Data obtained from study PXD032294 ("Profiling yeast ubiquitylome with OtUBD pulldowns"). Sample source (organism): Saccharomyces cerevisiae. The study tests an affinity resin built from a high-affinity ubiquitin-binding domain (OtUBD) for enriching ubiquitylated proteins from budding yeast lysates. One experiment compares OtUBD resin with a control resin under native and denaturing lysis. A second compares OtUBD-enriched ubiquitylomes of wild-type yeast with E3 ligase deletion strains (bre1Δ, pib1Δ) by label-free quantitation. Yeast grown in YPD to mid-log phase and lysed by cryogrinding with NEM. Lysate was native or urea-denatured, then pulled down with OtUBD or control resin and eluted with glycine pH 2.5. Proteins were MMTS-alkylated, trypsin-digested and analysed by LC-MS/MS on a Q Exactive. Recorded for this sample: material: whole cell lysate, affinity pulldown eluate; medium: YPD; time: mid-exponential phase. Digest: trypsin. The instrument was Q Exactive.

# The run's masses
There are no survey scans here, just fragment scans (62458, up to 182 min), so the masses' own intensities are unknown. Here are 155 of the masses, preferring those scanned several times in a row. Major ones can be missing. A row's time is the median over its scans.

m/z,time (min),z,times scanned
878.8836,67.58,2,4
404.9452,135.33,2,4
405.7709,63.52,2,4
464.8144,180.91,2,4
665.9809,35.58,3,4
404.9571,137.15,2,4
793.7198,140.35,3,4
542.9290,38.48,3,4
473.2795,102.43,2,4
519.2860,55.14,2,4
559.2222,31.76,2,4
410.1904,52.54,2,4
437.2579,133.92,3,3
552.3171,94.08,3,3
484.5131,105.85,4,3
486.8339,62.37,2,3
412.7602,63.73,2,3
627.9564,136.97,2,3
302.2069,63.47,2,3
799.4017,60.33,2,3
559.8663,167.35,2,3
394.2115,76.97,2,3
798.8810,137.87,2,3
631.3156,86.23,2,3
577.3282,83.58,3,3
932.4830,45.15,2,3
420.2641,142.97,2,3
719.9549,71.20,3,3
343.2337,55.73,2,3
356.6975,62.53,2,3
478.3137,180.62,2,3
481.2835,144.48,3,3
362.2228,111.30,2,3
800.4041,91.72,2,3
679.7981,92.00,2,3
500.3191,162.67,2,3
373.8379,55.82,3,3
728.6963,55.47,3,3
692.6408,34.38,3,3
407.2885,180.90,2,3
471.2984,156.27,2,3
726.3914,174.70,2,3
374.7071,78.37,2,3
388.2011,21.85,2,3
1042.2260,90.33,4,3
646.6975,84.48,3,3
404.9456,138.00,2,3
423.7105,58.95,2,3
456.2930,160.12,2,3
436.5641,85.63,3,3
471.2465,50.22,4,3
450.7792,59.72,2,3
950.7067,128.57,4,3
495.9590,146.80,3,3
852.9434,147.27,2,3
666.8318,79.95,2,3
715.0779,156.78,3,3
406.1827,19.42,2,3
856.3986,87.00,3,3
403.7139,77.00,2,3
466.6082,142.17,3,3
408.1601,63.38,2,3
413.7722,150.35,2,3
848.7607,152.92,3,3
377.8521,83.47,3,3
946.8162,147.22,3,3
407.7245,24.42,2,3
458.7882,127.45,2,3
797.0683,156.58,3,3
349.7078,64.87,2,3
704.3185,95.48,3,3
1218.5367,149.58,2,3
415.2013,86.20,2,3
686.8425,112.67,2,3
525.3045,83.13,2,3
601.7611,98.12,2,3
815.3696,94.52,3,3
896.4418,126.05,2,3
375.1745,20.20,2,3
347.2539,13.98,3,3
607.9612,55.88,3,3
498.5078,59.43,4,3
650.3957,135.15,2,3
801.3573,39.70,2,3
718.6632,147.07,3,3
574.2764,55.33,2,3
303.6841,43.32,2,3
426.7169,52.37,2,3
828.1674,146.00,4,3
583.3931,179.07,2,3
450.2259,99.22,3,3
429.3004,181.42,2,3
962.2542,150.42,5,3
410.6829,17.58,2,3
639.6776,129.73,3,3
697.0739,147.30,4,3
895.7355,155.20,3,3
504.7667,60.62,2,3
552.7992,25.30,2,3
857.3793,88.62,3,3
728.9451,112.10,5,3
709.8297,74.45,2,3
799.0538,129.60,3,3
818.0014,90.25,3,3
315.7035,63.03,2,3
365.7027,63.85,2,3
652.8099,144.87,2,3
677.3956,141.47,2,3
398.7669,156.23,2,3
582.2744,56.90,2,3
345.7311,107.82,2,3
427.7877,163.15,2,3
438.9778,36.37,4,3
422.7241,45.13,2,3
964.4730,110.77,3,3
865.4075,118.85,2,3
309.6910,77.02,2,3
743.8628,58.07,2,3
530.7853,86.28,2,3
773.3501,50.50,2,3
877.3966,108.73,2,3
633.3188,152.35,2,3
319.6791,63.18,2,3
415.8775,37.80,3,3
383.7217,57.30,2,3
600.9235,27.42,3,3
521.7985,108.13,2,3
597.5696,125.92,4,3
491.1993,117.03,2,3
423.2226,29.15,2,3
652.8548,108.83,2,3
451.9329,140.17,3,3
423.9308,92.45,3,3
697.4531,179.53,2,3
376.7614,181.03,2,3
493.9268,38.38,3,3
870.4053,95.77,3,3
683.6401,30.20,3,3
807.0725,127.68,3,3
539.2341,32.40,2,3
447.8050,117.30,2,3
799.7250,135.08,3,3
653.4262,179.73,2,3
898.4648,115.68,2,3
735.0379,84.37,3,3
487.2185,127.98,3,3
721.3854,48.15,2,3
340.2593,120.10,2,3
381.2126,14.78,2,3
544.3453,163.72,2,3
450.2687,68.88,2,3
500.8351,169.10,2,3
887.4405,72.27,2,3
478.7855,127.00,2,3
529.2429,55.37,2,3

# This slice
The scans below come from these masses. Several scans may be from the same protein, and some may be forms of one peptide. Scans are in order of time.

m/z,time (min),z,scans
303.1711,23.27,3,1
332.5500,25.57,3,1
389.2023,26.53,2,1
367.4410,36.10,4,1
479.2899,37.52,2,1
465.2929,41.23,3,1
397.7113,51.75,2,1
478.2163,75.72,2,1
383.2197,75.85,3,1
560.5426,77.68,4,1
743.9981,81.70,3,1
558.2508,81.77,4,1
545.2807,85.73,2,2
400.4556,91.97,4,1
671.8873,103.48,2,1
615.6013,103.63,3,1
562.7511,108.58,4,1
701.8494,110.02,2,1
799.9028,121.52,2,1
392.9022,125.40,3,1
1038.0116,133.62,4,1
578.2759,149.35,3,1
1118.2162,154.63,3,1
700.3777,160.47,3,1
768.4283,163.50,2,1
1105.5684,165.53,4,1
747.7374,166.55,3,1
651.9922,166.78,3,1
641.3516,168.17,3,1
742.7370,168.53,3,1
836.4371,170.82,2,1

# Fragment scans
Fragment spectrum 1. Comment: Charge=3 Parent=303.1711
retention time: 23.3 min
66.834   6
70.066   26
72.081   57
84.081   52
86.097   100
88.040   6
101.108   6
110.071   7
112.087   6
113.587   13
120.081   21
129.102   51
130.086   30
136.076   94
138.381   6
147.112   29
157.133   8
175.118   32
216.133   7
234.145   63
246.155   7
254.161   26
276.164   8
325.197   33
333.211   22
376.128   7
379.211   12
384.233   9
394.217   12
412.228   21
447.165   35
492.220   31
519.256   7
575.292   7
Suggested sequence: RPASYVSK [0.99]
Protein: Multifunctional protein URA2 (URA2, P07259)
Marked peaks: immonium Y (136.076) | y2 (234.145) | immonium V (72.081) | immonium K-NH3 (84.081) | y1-H2O (129.102) | b3 (325.197) | y1-NH3 (130.086) | y1 (147.112) | b2 (254.161) | immonium P (70.066) | y3 (333.211) | b4 (412.228) | b4-H2O (394.217) | a4 (384.233) | y2-H2O (216.133) | b5 (575.292) | immonium K (101.108) | immonium R-NH3 (112.087)

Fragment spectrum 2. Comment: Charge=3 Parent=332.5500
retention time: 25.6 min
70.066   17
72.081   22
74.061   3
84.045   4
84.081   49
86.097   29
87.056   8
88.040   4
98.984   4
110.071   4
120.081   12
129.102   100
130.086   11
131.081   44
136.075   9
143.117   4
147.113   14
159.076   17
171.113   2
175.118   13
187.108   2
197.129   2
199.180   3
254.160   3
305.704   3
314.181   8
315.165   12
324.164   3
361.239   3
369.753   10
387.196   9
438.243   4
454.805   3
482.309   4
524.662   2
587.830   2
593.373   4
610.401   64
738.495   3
Suggested sequence: SAVKPRPLK [0.99]
Protein: Fatty acid synthase subunit beta (FAS1, P07149)
Marked peaks: y1-H2O (129.102) | y5 (610.401) | immonium K-NH3 (84.081) | a2 (131.081) | immonium L/I (86.097) | immonium V (72.081) | b2 (159.076) | immonium P (70.066) | y1 (147.113) | y1-NH3 (130.086) | y6(2+) (369.753) | internal AV-CO (143.117) | y5-NH3 (593.373) | y1(2+) (74.061) | y8(2+) (454.805) | y6-NH3(2+) (361.239) | y6 (738.495) | internal PR (254.160) | y5(2+) (305.704) | internal AV (171.113)

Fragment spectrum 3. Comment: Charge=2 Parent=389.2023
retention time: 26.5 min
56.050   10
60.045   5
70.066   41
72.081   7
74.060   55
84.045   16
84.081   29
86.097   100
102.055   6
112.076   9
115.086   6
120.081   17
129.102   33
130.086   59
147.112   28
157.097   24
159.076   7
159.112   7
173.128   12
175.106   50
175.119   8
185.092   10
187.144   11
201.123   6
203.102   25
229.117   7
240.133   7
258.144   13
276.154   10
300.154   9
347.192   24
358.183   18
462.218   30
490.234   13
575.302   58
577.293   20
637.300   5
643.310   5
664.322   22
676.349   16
Suggested sequence: TTLDAEK [0.99]
Protein: Fatty acid synthase subunit beta (FAS1, P07149)
Marked peaks: immonium L/I (86.097) | y1-NH3 (130.086) | y5 (575.302) | a1 (74.060) | a2 (175.106) | y1-H2O (129.102) | y4 (462.218) | immonium K-NH3 (84.081) | y1 (147.112) | b2 (203.102) | y3 (347.192) | y6 (676.349) | immonium E-H2O (84.045) | y2-H2O (258.144) | y2 (276.154) | b2-H2O (185.092) | internal LDA (300.154) | internal LD (229.117) | immonium E (102.055) | internal LD-CO (201.123)

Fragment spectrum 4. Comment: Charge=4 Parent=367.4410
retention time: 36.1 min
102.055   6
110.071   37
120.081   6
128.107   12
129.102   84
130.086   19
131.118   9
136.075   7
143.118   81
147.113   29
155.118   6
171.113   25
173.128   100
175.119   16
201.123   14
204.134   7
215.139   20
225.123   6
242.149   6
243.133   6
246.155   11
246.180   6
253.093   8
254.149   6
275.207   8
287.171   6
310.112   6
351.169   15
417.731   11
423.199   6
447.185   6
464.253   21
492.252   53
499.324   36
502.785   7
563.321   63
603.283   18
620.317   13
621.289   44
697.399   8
Suggested sequence: SIM(ox)DGIHDGHIKK [0.99]
Protein: Fatty acid synthase subunit beta (FAS1, P07149)
Marked peaks: a2 (173.128) | y1-H2O (129.102) | immonium H (110.071) | y1 (147.113) | y1-NH3 (130.086) | b2 (201.123) | y7(2+) (417.731) | y2 (275.207) | y6 (697.399) | y9(2+) (502.785) | internal HDG (310.112) | internal DGIH (423.199)

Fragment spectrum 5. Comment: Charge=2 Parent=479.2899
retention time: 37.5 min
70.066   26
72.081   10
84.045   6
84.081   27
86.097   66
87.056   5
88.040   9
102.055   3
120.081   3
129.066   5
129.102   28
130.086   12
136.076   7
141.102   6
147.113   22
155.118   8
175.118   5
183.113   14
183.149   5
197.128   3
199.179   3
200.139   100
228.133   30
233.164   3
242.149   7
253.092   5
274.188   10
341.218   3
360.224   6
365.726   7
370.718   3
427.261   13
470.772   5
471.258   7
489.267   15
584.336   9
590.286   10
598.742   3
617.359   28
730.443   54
Suggested sequence: NIIKENVK [0.99]
Protein: Fatty acid synthase subunit beta (FAS1, P07149)
Marked peaks: a2 (200.139) | immonium L/I (86.097) | y6 (730.443) | b2 (228.133) | y5 (617.359) | y1-H2O (129.102) | immonium K-NH3 (84.081) | y1 (147.113) | y4 (489.267) | y1-NH3 (130.086) | immonium V (72.081) | y4-H2O (471.258) | y6(2+) (365.726) | y3 (360.224) | immonium E-H2O (84.045) | a1 (87.056) | precursor-NH3(2+) (470.772) | immonium E (102.055) | b3 (341.218)

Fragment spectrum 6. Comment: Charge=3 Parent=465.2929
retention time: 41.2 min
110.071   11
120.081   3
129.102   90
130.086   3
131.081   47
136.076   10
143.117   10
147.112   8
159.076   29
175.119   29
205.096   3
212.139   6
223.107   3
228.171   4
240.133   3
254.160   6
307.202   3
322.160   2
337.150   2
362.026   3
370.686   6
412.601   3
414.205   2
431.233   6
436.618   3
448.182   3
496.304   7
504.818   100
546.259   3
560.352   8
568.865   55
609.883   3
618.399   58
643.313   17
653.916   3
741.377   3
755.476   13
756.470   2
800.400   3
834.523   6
Against scan 2, the neutral mass is about 398.23 Da heavier. Shared peaks include that scan's b2. Moved by the same mass, divided by the ion's charge: that scan's y5(2+) to 504.818 (y8(2+) here), y6(2+) to 568.865 (y9(2+) here), y8(2+) to 653.916 (y11(2+) here).
Suggested sequence: SAVKPRPLKLER [0.99]
Protein: Fatty acid synthase subunit beta (FAS1, P07149)
Marked peaks: y8(2+) (504.818) | y10(2+) (618.399) | y9(2+) (568.865) | a2 (131.081) | b2 (159.076) | y1 (175.119) | y6 (755.476) | y9-NH3(2+) (560.352) | y8-NH3(2+) (496.304) | internal PR (254.160) | internal VK (228.171) | b3-H2O (240.133) | y10(3+) (412.601) | y11(2+) (653.916) | y10-NH3(2+) (609.883)

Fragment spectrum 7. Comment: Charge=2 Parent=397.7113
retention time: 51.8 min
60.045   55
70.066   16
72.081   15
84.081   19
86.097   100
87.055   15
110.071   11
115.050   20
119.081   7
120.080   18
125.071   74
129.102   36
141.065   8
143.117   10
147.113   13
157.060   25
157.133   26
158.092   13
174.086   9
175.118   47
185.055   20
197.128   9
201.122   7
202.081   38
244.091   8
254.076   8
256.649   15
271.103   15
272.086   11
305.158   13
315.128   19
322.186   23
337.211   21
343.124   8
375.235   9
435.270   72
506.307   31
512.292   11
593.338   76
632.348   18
Suggested sequence: SNSALFR [0.99]
Protein: Fatty acid synthase subunit beta (FAS1, P07149)
Marked peaks: immonium L/I (86.097) | y5 (593.338) | y3 (435.270) | a1 (60.045) | y1 (175.118) | b2 (202.081) | y4 (506.307) | y2 (322.186) | b2-NH3 (185.055) | immonium F (120.080) | b3-H2O (271.103) | immonium N (87.055) | y2-NH3 (305.158) | y1-NH3 (158.092) | b3-NH3 (272.086) | a2 (174.086) | b4-NH3 (343.124)

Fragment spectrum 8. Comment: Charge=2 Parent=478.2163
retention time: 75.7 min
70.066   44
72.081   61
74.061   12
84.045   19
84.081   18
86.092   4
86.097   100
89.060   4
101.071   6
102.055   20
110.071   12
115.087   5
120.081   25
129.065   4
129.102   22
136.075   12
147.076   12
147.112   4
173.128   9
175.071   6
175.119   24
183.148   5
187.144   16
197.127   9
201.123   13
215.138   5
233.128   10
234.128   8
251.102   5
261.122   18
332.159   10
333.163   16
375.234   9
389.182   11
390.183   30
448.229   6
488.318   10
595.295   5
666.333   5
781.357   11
Suggested sequence: SSDAFWSR [0.90]
Protein: Serine/threonine-protein kinase PKH1 (PKH1, Q03407)
Marked peaks: immonium F (120.081) | y1 (175.119) | a2 (147.076) | y6 (781.357) | y3 (448.229) | b2 (175.071) | y5 (666.333) | y4 (595.295)

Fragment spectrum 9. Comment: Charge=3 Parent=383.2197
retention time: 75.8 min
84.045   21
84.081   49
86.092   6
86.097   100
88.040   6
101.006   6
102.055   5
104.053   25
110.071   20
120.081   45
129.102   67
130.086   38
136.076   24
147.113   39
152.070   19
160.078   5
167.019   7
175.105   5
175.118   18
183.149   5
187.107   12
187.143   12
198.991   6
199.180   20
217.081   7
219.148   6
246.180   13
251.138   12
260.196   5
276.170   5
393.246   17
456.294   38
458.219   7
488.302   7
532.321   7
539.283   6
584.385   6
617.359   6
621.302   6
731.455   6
Suggested sequence: TTDVFKPLAR [0.90]
Protein: Transcription factor tau 131 kDa subunit (TFC4, P33339)
Marked peaks: immonium L/I (86.097) | immonium K-NH3 (84.081) | immonium F (120.081) | y4 (456.294) | y1 (175.118) | immonium D (88.040) | y5 (584.385) | y6 (731.455) | a2 (175.105)

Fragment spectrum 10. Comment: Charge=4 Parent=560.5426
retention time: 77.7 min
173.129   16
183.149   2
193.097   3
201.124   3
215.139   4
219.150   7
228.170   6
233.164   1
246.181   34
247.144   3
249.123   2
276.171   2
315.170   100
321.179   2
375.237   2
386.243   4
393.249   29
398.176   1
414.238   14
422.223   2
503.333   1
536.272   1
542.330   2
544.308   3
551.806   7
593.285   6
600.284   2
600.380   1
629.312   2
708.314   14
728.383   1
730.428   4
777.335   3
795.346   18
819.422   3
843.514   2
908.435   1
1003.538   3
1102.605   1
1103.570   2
Suggested sequence: KVFKPSQGMVVEISN(deam)GNTSSK at M+1 [0.90]
Protein: Fatty acid synthase subunit beta (FAS1, P07149)
Marked peaks: y8 (795.346) | y7 (708.314) | b10(2+) (551.806) | y6 (593.285) | b2 (228.170) | y8-H2O (777.335) | b9 (1003.538) | y3 (321.179) | b3 (375.237) | y4 (422.223) | y8(2+) (398.176) | y5 (536.272) | b5 (600.380) | b4 (503.333) | b10 (1102.605) | y9 (908.435)

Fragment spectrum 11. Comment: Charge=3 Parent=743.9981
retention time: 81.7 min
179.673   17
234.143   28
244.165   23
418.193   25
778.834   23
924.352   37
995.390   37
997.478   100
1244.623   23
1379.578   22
Suggested sequence: GGGHHSFEDAHTPMLQMYSK [0.60]
Protein: Fatty acid synthase subunit beta (FAS1, P07149), if the peptide is right
Marked peaks: y8 (997.478) | b9 (924.352) | b10 (995.390) | y2 (234.143) | b15-H2O(2+) (778.834)

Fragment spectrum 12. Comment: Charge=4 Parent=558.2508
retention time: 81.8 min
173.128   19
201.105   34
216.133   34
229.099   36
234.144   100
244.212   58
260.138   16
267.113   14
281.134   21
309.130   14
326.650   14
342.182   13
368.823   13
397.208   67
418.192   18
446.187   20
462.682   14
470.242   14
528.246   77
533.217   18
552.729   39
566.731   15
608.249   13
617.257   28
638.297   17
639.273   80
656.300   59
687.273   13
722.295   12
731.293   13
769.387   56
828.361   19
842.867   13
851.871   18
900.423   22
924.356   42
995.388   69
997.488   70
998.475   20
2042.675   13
Suggested sequence: GGGHHSFEDAHTPMLQMYSK [0.99]
Protein: Fatty acid synthase subunit beta (FAS1, P07149)
Marked peaks: y2 (234.144) | y5-NH3 (639.273) | y4 (528.246) | y8 (997.488) | b10 (995.388) | y3 (397.208) | y5 (656.300) | y6 (769.387) | b9 (924.356) | internal PM (229.099) | internal PM-CO (201.105) | y2-H2O (216.133) | b12(2+) (617.257) | y7 (900.423) | a4 (281.134) | b5 (446.187) | b16(2+) (851.871) | a5 (418.192) | b6 (533.217) | y5-H2O (638.297) | b11(2+) (566.731) | b4 (309.130) | b6(2+) (267.113) | b9(2+) (462.682) | internal PMLQ (470.242) | b14(2+) (731.293) | b12-H2O(2+) (608.249) | b16-H2O(2+) (842.867) | internal PML (342.182) | b14-H2O(2+) (722.295)

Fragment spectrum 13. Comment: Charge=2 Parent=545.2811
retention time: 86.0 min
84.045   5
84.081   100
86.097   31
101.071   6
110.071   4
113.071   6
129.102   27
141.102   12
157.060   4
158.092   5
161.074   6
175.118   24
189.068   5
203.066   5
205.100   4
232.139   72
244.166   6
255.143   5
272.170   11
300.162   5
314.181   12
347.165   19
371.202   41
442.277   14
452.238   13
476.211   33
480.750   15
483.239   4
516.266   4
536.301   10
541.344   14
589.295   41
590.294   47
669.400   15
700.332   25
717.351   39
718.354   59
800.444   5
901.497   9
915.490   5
Suggested sequence: GMTMQVAVPR [0.90]
Protein: Fatty acid synthase subunit beta (FAS1, P07149)
Marked peaks: y1 (175.118) | y6 (669.400) | y5 (541.344) | y4 (442.277) | y2 (272.170) | y8 (901.497) | a2 (161.074) | immonium Q (101.071) | b2 (189.068) | immonium Q-NH3 (84.045) | y1-NH3 (158.092) | y2-NH3 (255.143) | y7 (800.444)

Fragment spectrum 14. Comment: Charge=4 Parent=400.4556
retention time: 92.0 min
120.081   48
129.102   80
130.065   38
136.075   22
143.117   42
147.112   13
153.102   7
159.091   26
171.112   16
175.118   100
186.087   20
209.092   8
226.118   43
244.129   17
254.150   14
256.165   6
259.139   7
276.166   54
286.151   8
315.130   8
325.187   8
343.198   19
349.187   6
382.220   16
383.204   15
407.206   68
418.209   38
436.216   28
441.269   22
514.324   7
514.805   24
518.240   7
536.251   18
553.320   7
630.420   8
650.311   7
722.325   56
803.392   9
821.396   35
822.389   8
Suggested sequence: KGYSVDKVWEMTR [0.99]
Protein: Multifunctional protein URA2 (URA2, P07259)
Marked peaks: y1 (175.118) | y3 (407.206) | y5 (722.325) | y2 (276.166) | b4-H2O (418.209) | y6 (821.396) | b4 (436.216) | immonium W (159.091) | immonium Y (136.075) | internal VDK (343.198) | y4 (536.251) | internal DK (244.129) | y6-H2O (803.392) | b6 (650.311) | y4-H2O (518.240) | y2-NH3 (259.139) | b3 (349.187)

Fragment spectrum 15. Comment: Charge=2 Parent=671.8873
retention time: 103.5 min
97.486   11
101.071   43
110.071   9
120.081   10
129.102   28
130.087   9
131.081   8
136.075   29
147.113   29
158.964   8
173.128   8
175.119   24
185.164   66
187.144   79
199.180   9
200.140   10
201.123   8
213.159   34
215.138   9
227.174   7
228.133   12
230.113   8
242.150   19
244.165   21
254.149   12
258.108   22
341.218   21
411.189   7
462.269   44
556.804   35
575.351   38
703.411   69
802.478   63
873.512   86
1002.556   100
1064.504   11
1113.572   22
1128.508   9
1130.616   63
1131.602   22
Suggested sequence: VLQEAVQLSSLR [0.99]
Protein: Spindle pole body component SPC98 (SPC98, P53540)
Marked peaks: y9 (1002.556) | y8 (873.512) | y6 (703.411) | a2 (185.164) | y7 (802.478) | y10 (1130.616) | y4 (462.269) | immonium Q (101.071) | y5 (575.351) | y10-H2O(2+) (556.804) | b2 (213.159) | y1 (175.119) | internal QE (258.108) | b3 (341.218) | internal LQ (242.150) | internal VQ (228.133) | internal VQ-CO (200.140) | internal LS (201.123) | internal QE-CO (230.113) | internal LS-CO (173.128)

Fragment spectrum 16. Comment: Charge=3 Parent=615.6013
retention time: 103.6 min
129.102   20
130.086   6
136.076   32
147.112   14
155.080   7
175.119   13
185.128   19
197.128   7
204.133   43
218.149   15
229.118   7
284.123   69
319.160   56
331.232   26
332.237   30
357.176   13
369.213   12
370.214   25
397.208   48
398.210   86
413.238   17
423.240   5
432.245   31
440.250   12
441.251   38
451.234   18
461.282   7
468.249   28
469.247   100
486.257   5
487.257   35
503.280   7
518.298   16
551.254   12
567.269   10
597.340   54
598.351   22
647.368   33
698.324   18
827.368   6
Suggested sequence: AHM(ox)VVEDGYEFFNDR [0.90]
Protein: Serine/threonine-protein phosphatase PP-Z1 (PPZ1, P26570) (or a close relative)
Marked peaks: immonium Y (136.076) | y5 (698.324) | y1 (175.119) | y4 (551.254) | y6 (827.368)

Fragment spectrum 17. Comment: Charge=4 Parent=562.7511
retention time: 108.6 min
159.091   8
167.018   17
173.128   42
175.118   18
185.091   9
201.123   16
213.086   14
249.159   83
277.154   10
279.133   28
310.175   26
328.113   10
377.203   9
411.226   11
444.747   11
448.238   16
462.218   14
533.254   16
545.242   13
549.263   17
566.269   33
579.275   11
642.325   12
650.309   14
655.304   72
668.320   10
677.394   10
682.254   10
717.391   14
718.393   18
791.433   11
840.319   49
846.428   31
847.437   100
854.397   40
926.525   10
Suggested sequence: KC(mmts)IAAC(mmts)TGVPDDKWEQTYK [0.99]
Protein: Fatty acid synthase subunit beta (FAS1, P07149)
Marked peaks: y10(2+) (655.304) | b8 (840.319) | y6 (854.397) | y2 (310.175) | y8(2+) (549.263) | b5 (533.254) | b4 (462.218) | y5-H2O (650.309) | y3 (411.226) | y5 (668.320) | internal PDD (328.113) | b6 (682.254) | immonium W (159.091)

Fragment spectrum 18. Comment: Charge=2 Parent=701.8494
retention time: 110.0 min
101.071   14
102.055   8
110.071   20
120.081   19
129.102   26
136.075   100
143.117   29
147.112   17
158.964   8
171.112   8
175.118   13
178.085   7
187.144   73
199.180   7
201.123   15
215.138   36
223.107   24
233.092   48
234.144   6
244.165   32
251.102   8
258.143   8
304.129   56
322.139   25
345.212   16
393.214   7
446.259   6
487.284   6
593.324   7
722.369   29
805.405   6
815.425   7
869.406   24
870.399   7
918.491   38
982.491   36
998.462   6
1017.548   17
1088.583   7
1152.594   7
Suggested sequence: YSAVLM(ox)EFTTPK [0.99]
Protein: Ceramide-binding protein SVF1 (SVF1, Q05515)
Marked peaks: immonium Y (136.075) | b3-H2O (304.129) | b2-H2O (233.092) | y8-CH4SO (918.491) | y8 (982.491) | y2 (244.165) | internal AV-CO (143.117) | y6 (722.369) | y1-H2O (129.102) | b3 (322.139) | y7 (869.406) | a2 (223.107) | immonium F (120.081) | y1 (147.112) | y3 (345.212) | internal AV (171.112) | internal SAV (258.143) | b2 (251.102) | immonium E (102.055) | y5 (593.324) | y10 (1152.594) | y4 (446.259) | y7-CH4SO (805.405)

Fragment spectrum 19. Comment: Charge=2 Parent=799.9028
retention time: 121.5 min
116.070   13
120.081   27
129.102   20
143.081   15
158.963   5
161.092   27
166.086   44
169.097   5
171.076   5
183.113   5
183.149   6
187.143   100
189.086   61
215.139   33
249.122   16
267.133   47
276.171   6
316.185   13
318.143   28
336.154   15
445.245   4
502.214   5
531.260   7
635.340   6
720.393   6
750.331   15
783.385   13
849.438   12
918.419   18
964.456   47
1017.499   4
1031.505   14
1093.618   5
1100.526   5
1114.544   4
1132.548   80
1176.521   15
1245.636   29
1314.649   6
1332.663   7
Suggested sequence: TITFKEEDPAISTF [0.99]
Protein: Ceramide-binding protein SVF1 (SVF1, Q05515)
Marked peaks: a2 (187.143) | b10 (1132.548) | internal ST (189.086) | b8 (964.456) | y2 (267.133) | y1 (166.086) | b2 (215.139) | b11 (1245.636) | immonium F (120.081) | internal ST-CO (161.092) | y2-H2O (249.122) | y3-H2O (336.154) | b3 (316.185) | b7 (849.438) | b9(2+) (531.260) | b12 (1332.663) | b6 (720.393) | b12-H2O (1314.649) | y6 (635.340) | internal FK (276.171) | internal PA (169.097) | internal KEED (502.214) | internal ST-H2O (171.076) | b4-H2O (445.245) | b10-H2O (1114.544)

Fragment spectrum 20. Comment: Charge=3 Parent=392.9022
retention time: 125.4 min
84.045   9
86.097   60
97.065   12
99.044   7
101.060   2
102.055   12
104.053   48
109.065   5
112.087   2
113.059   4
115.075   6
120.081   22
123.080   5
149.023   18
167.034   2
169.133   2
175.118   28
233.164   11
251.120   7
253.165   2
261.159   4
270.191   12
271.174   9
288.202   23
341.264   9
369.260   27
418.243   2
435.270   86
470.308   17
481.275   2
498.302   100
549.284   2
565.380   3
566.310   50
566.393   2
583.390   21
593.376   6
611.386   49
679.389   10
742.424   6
Suggested sequence: RLVELMFIR [0.99]
Protein: Fatty acid synthase subunit beta (FAS1, P07149)
Marked peaks: b4 (498.302) | y3 (435.270) | immonium L/I (86.097) | y4 (566.310) | b5 (611.386) | immonium M (104.053) | y1 (175.118) | b3 (369.260) | y2 (288.202) | immonium F (120.081) | a5 (583.390) | a4 (470.308) | b2 (270.191) | immonium E (102.055) | internal FI-CO (233.164) | y5 (679.389) | immonium E-H2O (84.045) | a3 (341.264) | y2-NH3 (271.174) | b5-H2O (593.376) | b6 (742.424) | internal FI (261.159) | b2-NH3 (253.165) | immonium R-NH3 (112.087) | y3-NH3 (418.243) | y4-NH3 (549.284) | b4-NH3 (481.275)

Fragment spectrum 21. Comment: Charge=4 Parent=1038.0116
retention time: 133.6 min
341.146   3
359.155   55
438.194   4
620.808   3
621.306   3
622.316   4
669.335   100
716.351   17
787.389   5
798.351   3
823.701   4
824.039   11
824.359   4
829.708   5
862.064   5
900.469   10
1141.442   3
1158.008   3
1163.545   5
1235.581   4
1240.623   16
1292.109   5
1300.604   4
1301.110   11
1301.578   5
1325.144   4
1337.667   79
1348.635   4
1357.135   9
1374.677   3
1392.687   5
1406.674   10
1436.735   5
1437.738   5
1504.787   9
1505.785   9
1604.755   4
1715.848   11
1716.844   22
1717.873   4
Suggested sequence: N(deam)GELVM(ox)HVVSEHVENAGVHSGDATLIVPPQDLAPETVDR [0.55]; NGELVM(ox)HVVSEHVEN(deam)AGVHSGDATLIVPPQDLAPETVDR [0.25]
These differ only in where the modification sits.
Protein: Multifunctional protein URA2 (URA2, P07259), if the peptide is right
Marked peaks (best match): y12(2+) (669.335) | y12 (1337.667) | y6 (716.351) | y11 (1240.623) | b25(2+) iso1 (1301.110) | b27(2+) (1406.674) | y8 (900.469) | b26(2+) (1357.135) | b25-NH3(2+) (1292.109) | y13 iso1 (1437.738) | y13 (1436.735) | y7 (787.389) | b24(3+) (829.708) | b25(2+) (1300.604) | internal PPQDLA (622.316) | internal PPQD (438.194) | b26-NH3(2+) (1348.635) | y11(2+) iso1 (621.306) | y11(2+) (620.808) | b22(2+) (1158.008) | internal PQD (341.146) | b7 (798.351)

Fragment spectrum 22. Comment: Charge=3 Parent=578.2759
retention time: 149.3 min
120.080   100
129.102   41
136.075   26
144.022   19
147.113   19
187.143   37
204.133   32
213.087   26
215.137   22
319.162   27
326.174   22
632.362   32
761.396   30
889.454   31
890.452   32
Suggested sequence: ENYSAM(ox)IFETIVDGK [0.90]
Protein: Fatty acid synthase subunit beta (FAS1, P07149)
Marked peaks: immonium F (120.080) | y1-H2O (129.102) | internal TI-CO (187.143) | y2 (204.133) | y6 (632.362) | y3 (319.162) | immonium Y (136.075) | internal TI (215.137) | y1 (147.113)

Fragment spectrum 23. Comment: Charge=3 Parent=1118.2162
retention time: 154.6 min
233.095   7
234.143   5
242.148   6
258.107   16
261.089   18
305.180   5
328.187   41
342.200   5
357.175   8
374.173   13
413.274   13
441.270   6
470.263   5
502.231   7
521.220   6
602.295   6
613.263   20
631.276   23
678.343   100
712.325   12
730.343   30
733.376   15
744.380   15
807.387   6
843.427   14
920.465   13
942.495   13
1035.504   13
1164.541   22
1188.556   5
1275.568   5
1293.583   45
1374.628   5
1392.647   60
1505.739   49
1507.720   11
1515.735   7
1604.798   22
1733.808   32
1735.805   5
Suggested sequence: VLDIYEIENSSGVVVSMGGQTSNNIAM(ox)TLHR at M+2 [0.55]; VLDIYEIEN(deam)SSGVVVSMGGQTSNNIAM(ox)TLHR at M+1 [0.05]
Either deamidation, or the instrument picked a heavier isotope.
Protein: Multifunctional protein URA2 (URA2, P07259), if the peptide is right
Marked peaks (best match): b3 (328.187) | y16 (1733.808) | y6 (744.380) | b6 (733.376) | a4 (413.274) | y20-H2O(2+) (1035.504) | y14 (1515.735) | b4 (441.270)

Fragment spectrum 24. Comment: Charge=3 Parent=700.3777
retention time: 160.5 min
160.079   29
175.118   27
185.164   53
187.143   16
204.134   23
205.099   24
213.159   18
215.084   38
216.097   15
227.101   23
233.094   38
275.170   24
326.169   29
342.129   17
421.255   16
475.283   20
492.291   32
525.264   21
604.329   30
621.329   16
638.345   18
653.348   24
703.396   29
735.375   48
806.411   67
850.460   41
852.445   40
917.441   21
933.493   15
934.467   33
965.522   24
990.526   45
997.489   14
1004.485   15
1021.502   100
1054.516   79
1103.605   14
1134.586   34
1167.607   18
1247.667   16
Suggested sequence: VLDPEVAQLLSQANEAFVR [0.99]
Protein: Transcription factor tau 131 kDa subunit (TFC4, P33339)
Marked peaks: y9 (1021.502) | y7 (806.411) | a2 (185.164) | y6 (735.375) | b8 (852.445) | y10 (1134.586) | y8 (934.467) | y4 (492.291) | internal LDP (326.169) | y1 (175.118) | b9 (965.522) | b6 (653.348) | internal PE (227.101) | internal PEVAQ (525.264) | y8-NH3 (917.441) | b2 (213.159) | internal PEVAQL (638.345) | internal DPE (342.129) | y3 (421.255) | y11 (1247.667) | y5 (621.329) | internal SQ (216.097)

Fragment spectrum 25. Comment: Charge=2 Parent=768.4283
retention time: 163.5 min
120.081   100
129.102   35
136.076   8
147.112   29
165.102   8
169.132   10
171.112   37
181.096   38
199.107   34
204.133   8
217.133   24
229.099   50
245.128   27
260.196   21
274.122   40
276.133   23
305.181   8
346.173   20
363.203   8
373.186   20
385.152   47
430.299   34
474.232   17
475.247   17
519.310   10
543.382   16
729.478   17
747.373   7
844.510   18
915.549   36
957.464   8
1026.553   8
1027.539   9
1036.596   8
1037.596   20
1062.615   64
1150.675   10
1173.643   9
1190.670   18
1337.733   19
Suggested sequence: TPFQFADSVIGLIK [0.99]
Protein: Triacylglycerol lipase 4 (TGL4, P36165)
Marked peaks: immonium F (120.081) | y10 (1062.615) | b2-H2O (181.096) | a2 (171.112) | y9 (915.549) | y1-H2O (129.102) | b2 (199.107) | y4 (430.299) | y1 (147.112) | internal PF (245.128) | internal PF-CO (217.133) | internal FQ (276.133) | y2 (260.196) | b3 (346.173) | internal PFQ (373.186) | y12 (1337.733) | y8 (844.510) | y11 (1190.670) | b4 (474.232) | y7 (729.478) | y5 (543.382) | y11-NH3 (1173.643)

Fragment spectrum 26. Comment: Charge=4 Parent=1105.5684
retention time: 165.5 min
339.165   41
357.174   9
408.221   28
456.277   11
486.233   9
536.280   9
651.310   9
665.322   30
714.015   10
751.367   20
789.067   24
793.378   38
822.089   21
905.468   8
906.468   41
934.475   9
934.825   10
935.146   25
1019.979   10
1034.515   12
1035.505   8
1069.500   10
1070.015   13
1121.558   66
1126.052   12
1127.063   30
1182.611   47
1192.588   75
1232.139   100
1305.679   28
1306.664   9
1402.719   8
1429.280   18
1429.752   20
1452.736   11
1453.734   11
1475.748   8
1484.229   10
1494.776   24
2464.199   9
Suggested sequence: not identified

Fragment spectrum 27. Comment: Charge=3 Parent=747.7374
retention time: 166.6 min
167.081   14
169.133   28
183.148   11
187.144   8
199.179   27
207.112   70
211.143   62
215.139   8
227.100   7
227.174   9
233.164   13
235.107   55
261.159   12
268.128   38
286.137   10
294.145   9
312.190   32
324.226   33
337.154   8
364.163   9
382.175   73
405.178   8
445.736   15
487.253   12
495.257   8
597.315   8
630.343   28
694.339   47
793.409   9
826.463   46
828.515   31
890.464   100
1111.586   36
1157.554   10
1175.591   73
Suggested sequence: SFFLFTPLLPSTPVGTIEM(ox)K [0.90]
Protein: External NADH-ubiquinone oxidoreductase 2, mitochondrial (NDE2, Q07500)
Marked peaks: y8 (890.464) | y11 (1175.591) | b3 (382.175) | a2 (207.112) | internal PL (211.143) | b2 (235.107) | y6 (694.339) | y8-CH4SO (826.463) | internal PST-H2O (268.128) | internal PLL (324.226) | internal TPL (312.190) | y6-CH4SO (630.343) | internal LL-CO (199.179) | y8(2+) (445.736) | internal FL-CO (233.164) | y9-H2O(2+) (487.253) | internal FL (261.159) | internal PL-CO (183.148) | internal PST (286.137) | internal LL (227.174) | y7 (793.409) | b3-H2O (364.163) | y2 (294.145) | b4 (495.257) | y3-H2O (405.178) | internal TI-CO (187.144) | internal TI (215.139)

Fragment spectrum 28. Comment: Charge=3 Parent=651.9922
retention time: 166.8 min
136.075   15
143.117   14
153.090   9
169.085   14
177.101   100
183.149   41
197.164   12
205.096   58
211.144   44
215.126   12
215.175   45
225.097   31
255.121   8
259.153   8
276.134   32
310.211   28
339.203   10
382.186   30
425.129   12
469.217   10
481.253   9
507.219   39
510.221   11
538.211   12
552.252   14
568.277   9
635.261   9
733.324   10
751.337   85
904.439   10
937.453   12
Suggested sequence: GFAC(mmts)IPLVGISVPFHSTY [0.99]
Protein: Fatty acid synthase subunit beta (FAS1, P07149)
Marked peaks: a2 (177.101) | y6 (751.337) | b2 (205.096) | internal IP (211.144) | internal IP-CO (183.149) | y4 (507.219) | b3 (276.134) | internal HS (225.097) | internal PFH (382.186) | internal PLV (310.211) | immonium Y (136.075) | b4 (425.129) | b5 (538.211) | a5 (510.221) | y6-H2O (733.324) | b9 (904.439) | y8(2+) (469.217) | internal VPFH (481.253) | b6 (635.261)

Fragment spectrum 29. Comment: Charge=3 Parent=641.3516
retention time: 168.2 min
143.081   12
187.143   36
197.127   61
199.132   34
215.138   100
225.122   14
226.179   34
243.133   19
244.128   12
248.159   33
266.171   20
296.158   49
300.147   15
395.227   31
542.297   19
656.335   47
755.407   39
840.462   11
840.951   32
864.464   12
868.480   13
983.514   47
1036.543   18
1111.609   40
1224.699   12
Suggested sequence: ELAAQNAIKDIVNFFTK [0.99]
Protein: Fructose-2,6-bisphosphatase (FBP26, P32604)
Marked peaks: a2 (215.138) | b3-H2O (296.158) | y5 (656.335) | y8 (983.514) | y9 (1111.609) | y6 (755.407) | y2 (248.159) | y3 (395.227) | y4 (542.297) | b2 (243.133) | b10-H2O (1036.543) | b2-H2O (225.122) | y7 (868.480) | y10 (1224.699) | internal KD (244.128) | internal AA (143.081) | y15(2+) (840.462)

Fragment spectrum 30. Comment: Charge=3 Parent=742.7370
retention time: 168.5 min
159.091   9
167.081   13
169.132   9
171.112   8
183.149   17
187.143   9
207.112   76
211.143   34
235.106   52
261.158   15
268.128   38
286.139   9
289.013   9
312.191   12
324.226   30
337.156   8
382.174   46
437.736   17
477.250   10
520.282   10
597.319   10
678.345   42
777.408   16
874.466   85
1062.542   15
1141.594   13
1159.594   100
Suggested sequence: SFFLFTPLLPSTPVGTIEMK at M+1 [0.90]
Protein: External NADH-ubiquinone oxidoreductase 2, mitochondrial (NDE2, Q07500)
Marked peaks: y11 (1159.594) | y8 (874.466) | a2 (207.112) | b2 (235.106) | b3 (382.174) | y6 (678.345) | internal PST-H2O (268.128) | internal PL (211.143) | internal PLL (324.226) | y8(2+) (437.736) | internal PL-CO (183.149) | y7 (777.408) | y10 (1062.542) | internal FL (261.158) | y11-H2O (1141.594) | internal TPL (312.191) | b4-H2O (477.250) | internal PVGTIE (597.319) | y4 (520.282) | internal PST (286.139)

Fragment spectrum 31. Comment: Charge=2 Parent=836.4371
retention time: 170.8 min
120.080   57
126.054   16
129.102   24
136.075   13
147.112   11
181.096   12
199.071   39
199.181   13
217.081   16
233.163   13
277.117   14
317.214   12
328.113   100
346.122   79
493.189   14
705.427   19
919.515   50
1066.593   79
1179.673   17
Suggested sequence: DTEFLFDVFIQAVK [0.99]
Protein: Multifunctional protein URA2 (URA2, P07259)
Marked peaks: b3-H2O (328.113) | y9 (1066.593) | b3 (346.122) | immonium F (120.080) | y8 (919.515) | b2-H2O (199.071) | y1-H2O (129.102) | y6 (705.427) | y10 (1179.673) | b2 (217.081) | internal EF (277.117) | b4 (493.189) | y3 (317.214) | y1 (147.112)

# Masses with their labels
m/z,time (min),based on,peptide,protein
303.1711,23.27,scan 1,RPASYVSK,URA2
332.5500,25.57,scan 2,SAVKPRPLK,FAS1
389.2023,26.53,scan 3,TTLDAEK,FAS1
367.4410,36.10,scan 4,SIM(ox)DGIHDGHIKK,FAS1
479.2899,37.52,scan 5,NIIKENVK,FAS1
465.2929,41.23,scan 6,SAVKPRPLKLER,FAS1
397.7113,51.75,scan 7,SNSALFR,FAS1
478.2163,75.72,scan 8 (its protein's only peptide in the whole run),SSDAFWSR,PKH1 (rests on one peptide)
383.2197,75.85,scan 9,TTDVFKPLAR,TFC4
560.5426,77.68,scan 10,KVFKPSQGMVVEISN(deam)GNTSSK at M+1,FAS1
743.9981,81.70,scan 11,GGGHHSFEDAHTPMLQMYSK (uncertain),"FAS1, if the peptide is right"
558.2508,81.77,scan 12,GGGHHSFEDAHTPMLQMYSK,FAS1
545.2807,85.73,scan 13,GMTMQVAVPR,FAS1
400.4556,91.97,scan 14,KGYSVDKVWEMTR,URA2
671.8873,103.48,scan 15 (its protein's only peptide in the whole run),VLQEAVQLSSLR,SPC98 (rests on one peptide)
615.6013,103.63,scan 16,AHM(ox)VVEDGYEFFNDR,PPZ1 (or a close relative)
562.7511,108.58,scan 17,KC(mmts)IAAC(mmts)TGVPDDKWEQTYK,FAS1
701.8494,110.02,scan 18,YSAVLM(ox)EFTTPK,SVF1
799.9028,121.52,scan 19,TITFKEEDPAISTF,SVF1
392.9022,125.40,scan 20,RLVELMFIR,FAS1
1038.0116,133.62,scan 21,N(deam)GELVM(ox)HVVSEHVENAGVHSGDATLIVPPQDLAPETVDR (uncertain),"URA2, if the peptide is right"
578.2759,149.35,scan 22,ENYSAM(ox)IFETIVDGK,FAS1
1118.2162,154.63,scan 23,VLDIYEIENSSGVVVSMGGQTSNNIAM(ox)TLHR at M+2 (uncertain),"URA2, if the peptide is right"
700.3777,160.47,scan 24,VLDPEVAQLLSQANEAFVR,TFC4
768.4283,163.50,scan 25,TPFQFADSVIGLIK,TGL4
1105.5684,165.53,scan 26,unknown,-
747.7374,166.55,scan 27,SFFLFTPLLPSTPVGTIEM(ox)K,NDE2
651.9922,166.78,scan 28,GFAC(mmts)IPLVGISVPFHSTY,FAS1
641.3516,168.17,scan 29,ELAAQNAIKDIVNFFTK,FBP26
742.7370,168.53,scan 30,SFFLFTPLLPSTPVGTIEMK at M+1,NDE2
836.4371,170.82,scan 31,DTEFLFDVFIQAVK,URA2

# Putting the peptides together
- Scans 1, 14 and 31: 3 peptides of Multifunctional protein URA2 (URA2, P07259). These scans cover residues 395-408, 865-877 and 1449-1456 of its 2214 residues. Scans 21 and 23 may belong here too.
- Scans 2, 3, 4, 5, 6, 7, 10, 12, 13, 17, 20, 22 and 28: 13 peptides of Fatty acid synthase subunit beta (FAS1, P07149). These scans cover residues 141-147, 201-207, 737-756, 819-837, 925-933, 1072-1084, 1172-1192, 1731-1745, 1835-1844, 1951-1980 and 1995-2002 of its 2051 residues. Scan 11 may belong here too.
- Scans 9 and 24: 2 peptides of Transcription factor tau 131 kDa subunit (TFC4, P33339). These scans cover residues 123-141 and 501-510 of its 1025 residues.
- Scans 18 and 19: 2 peptides of Ceramide-binding protein SVF1 (SVF1, Q05515). These scans cover residues 250-263 and 289-300 of its 481 residues.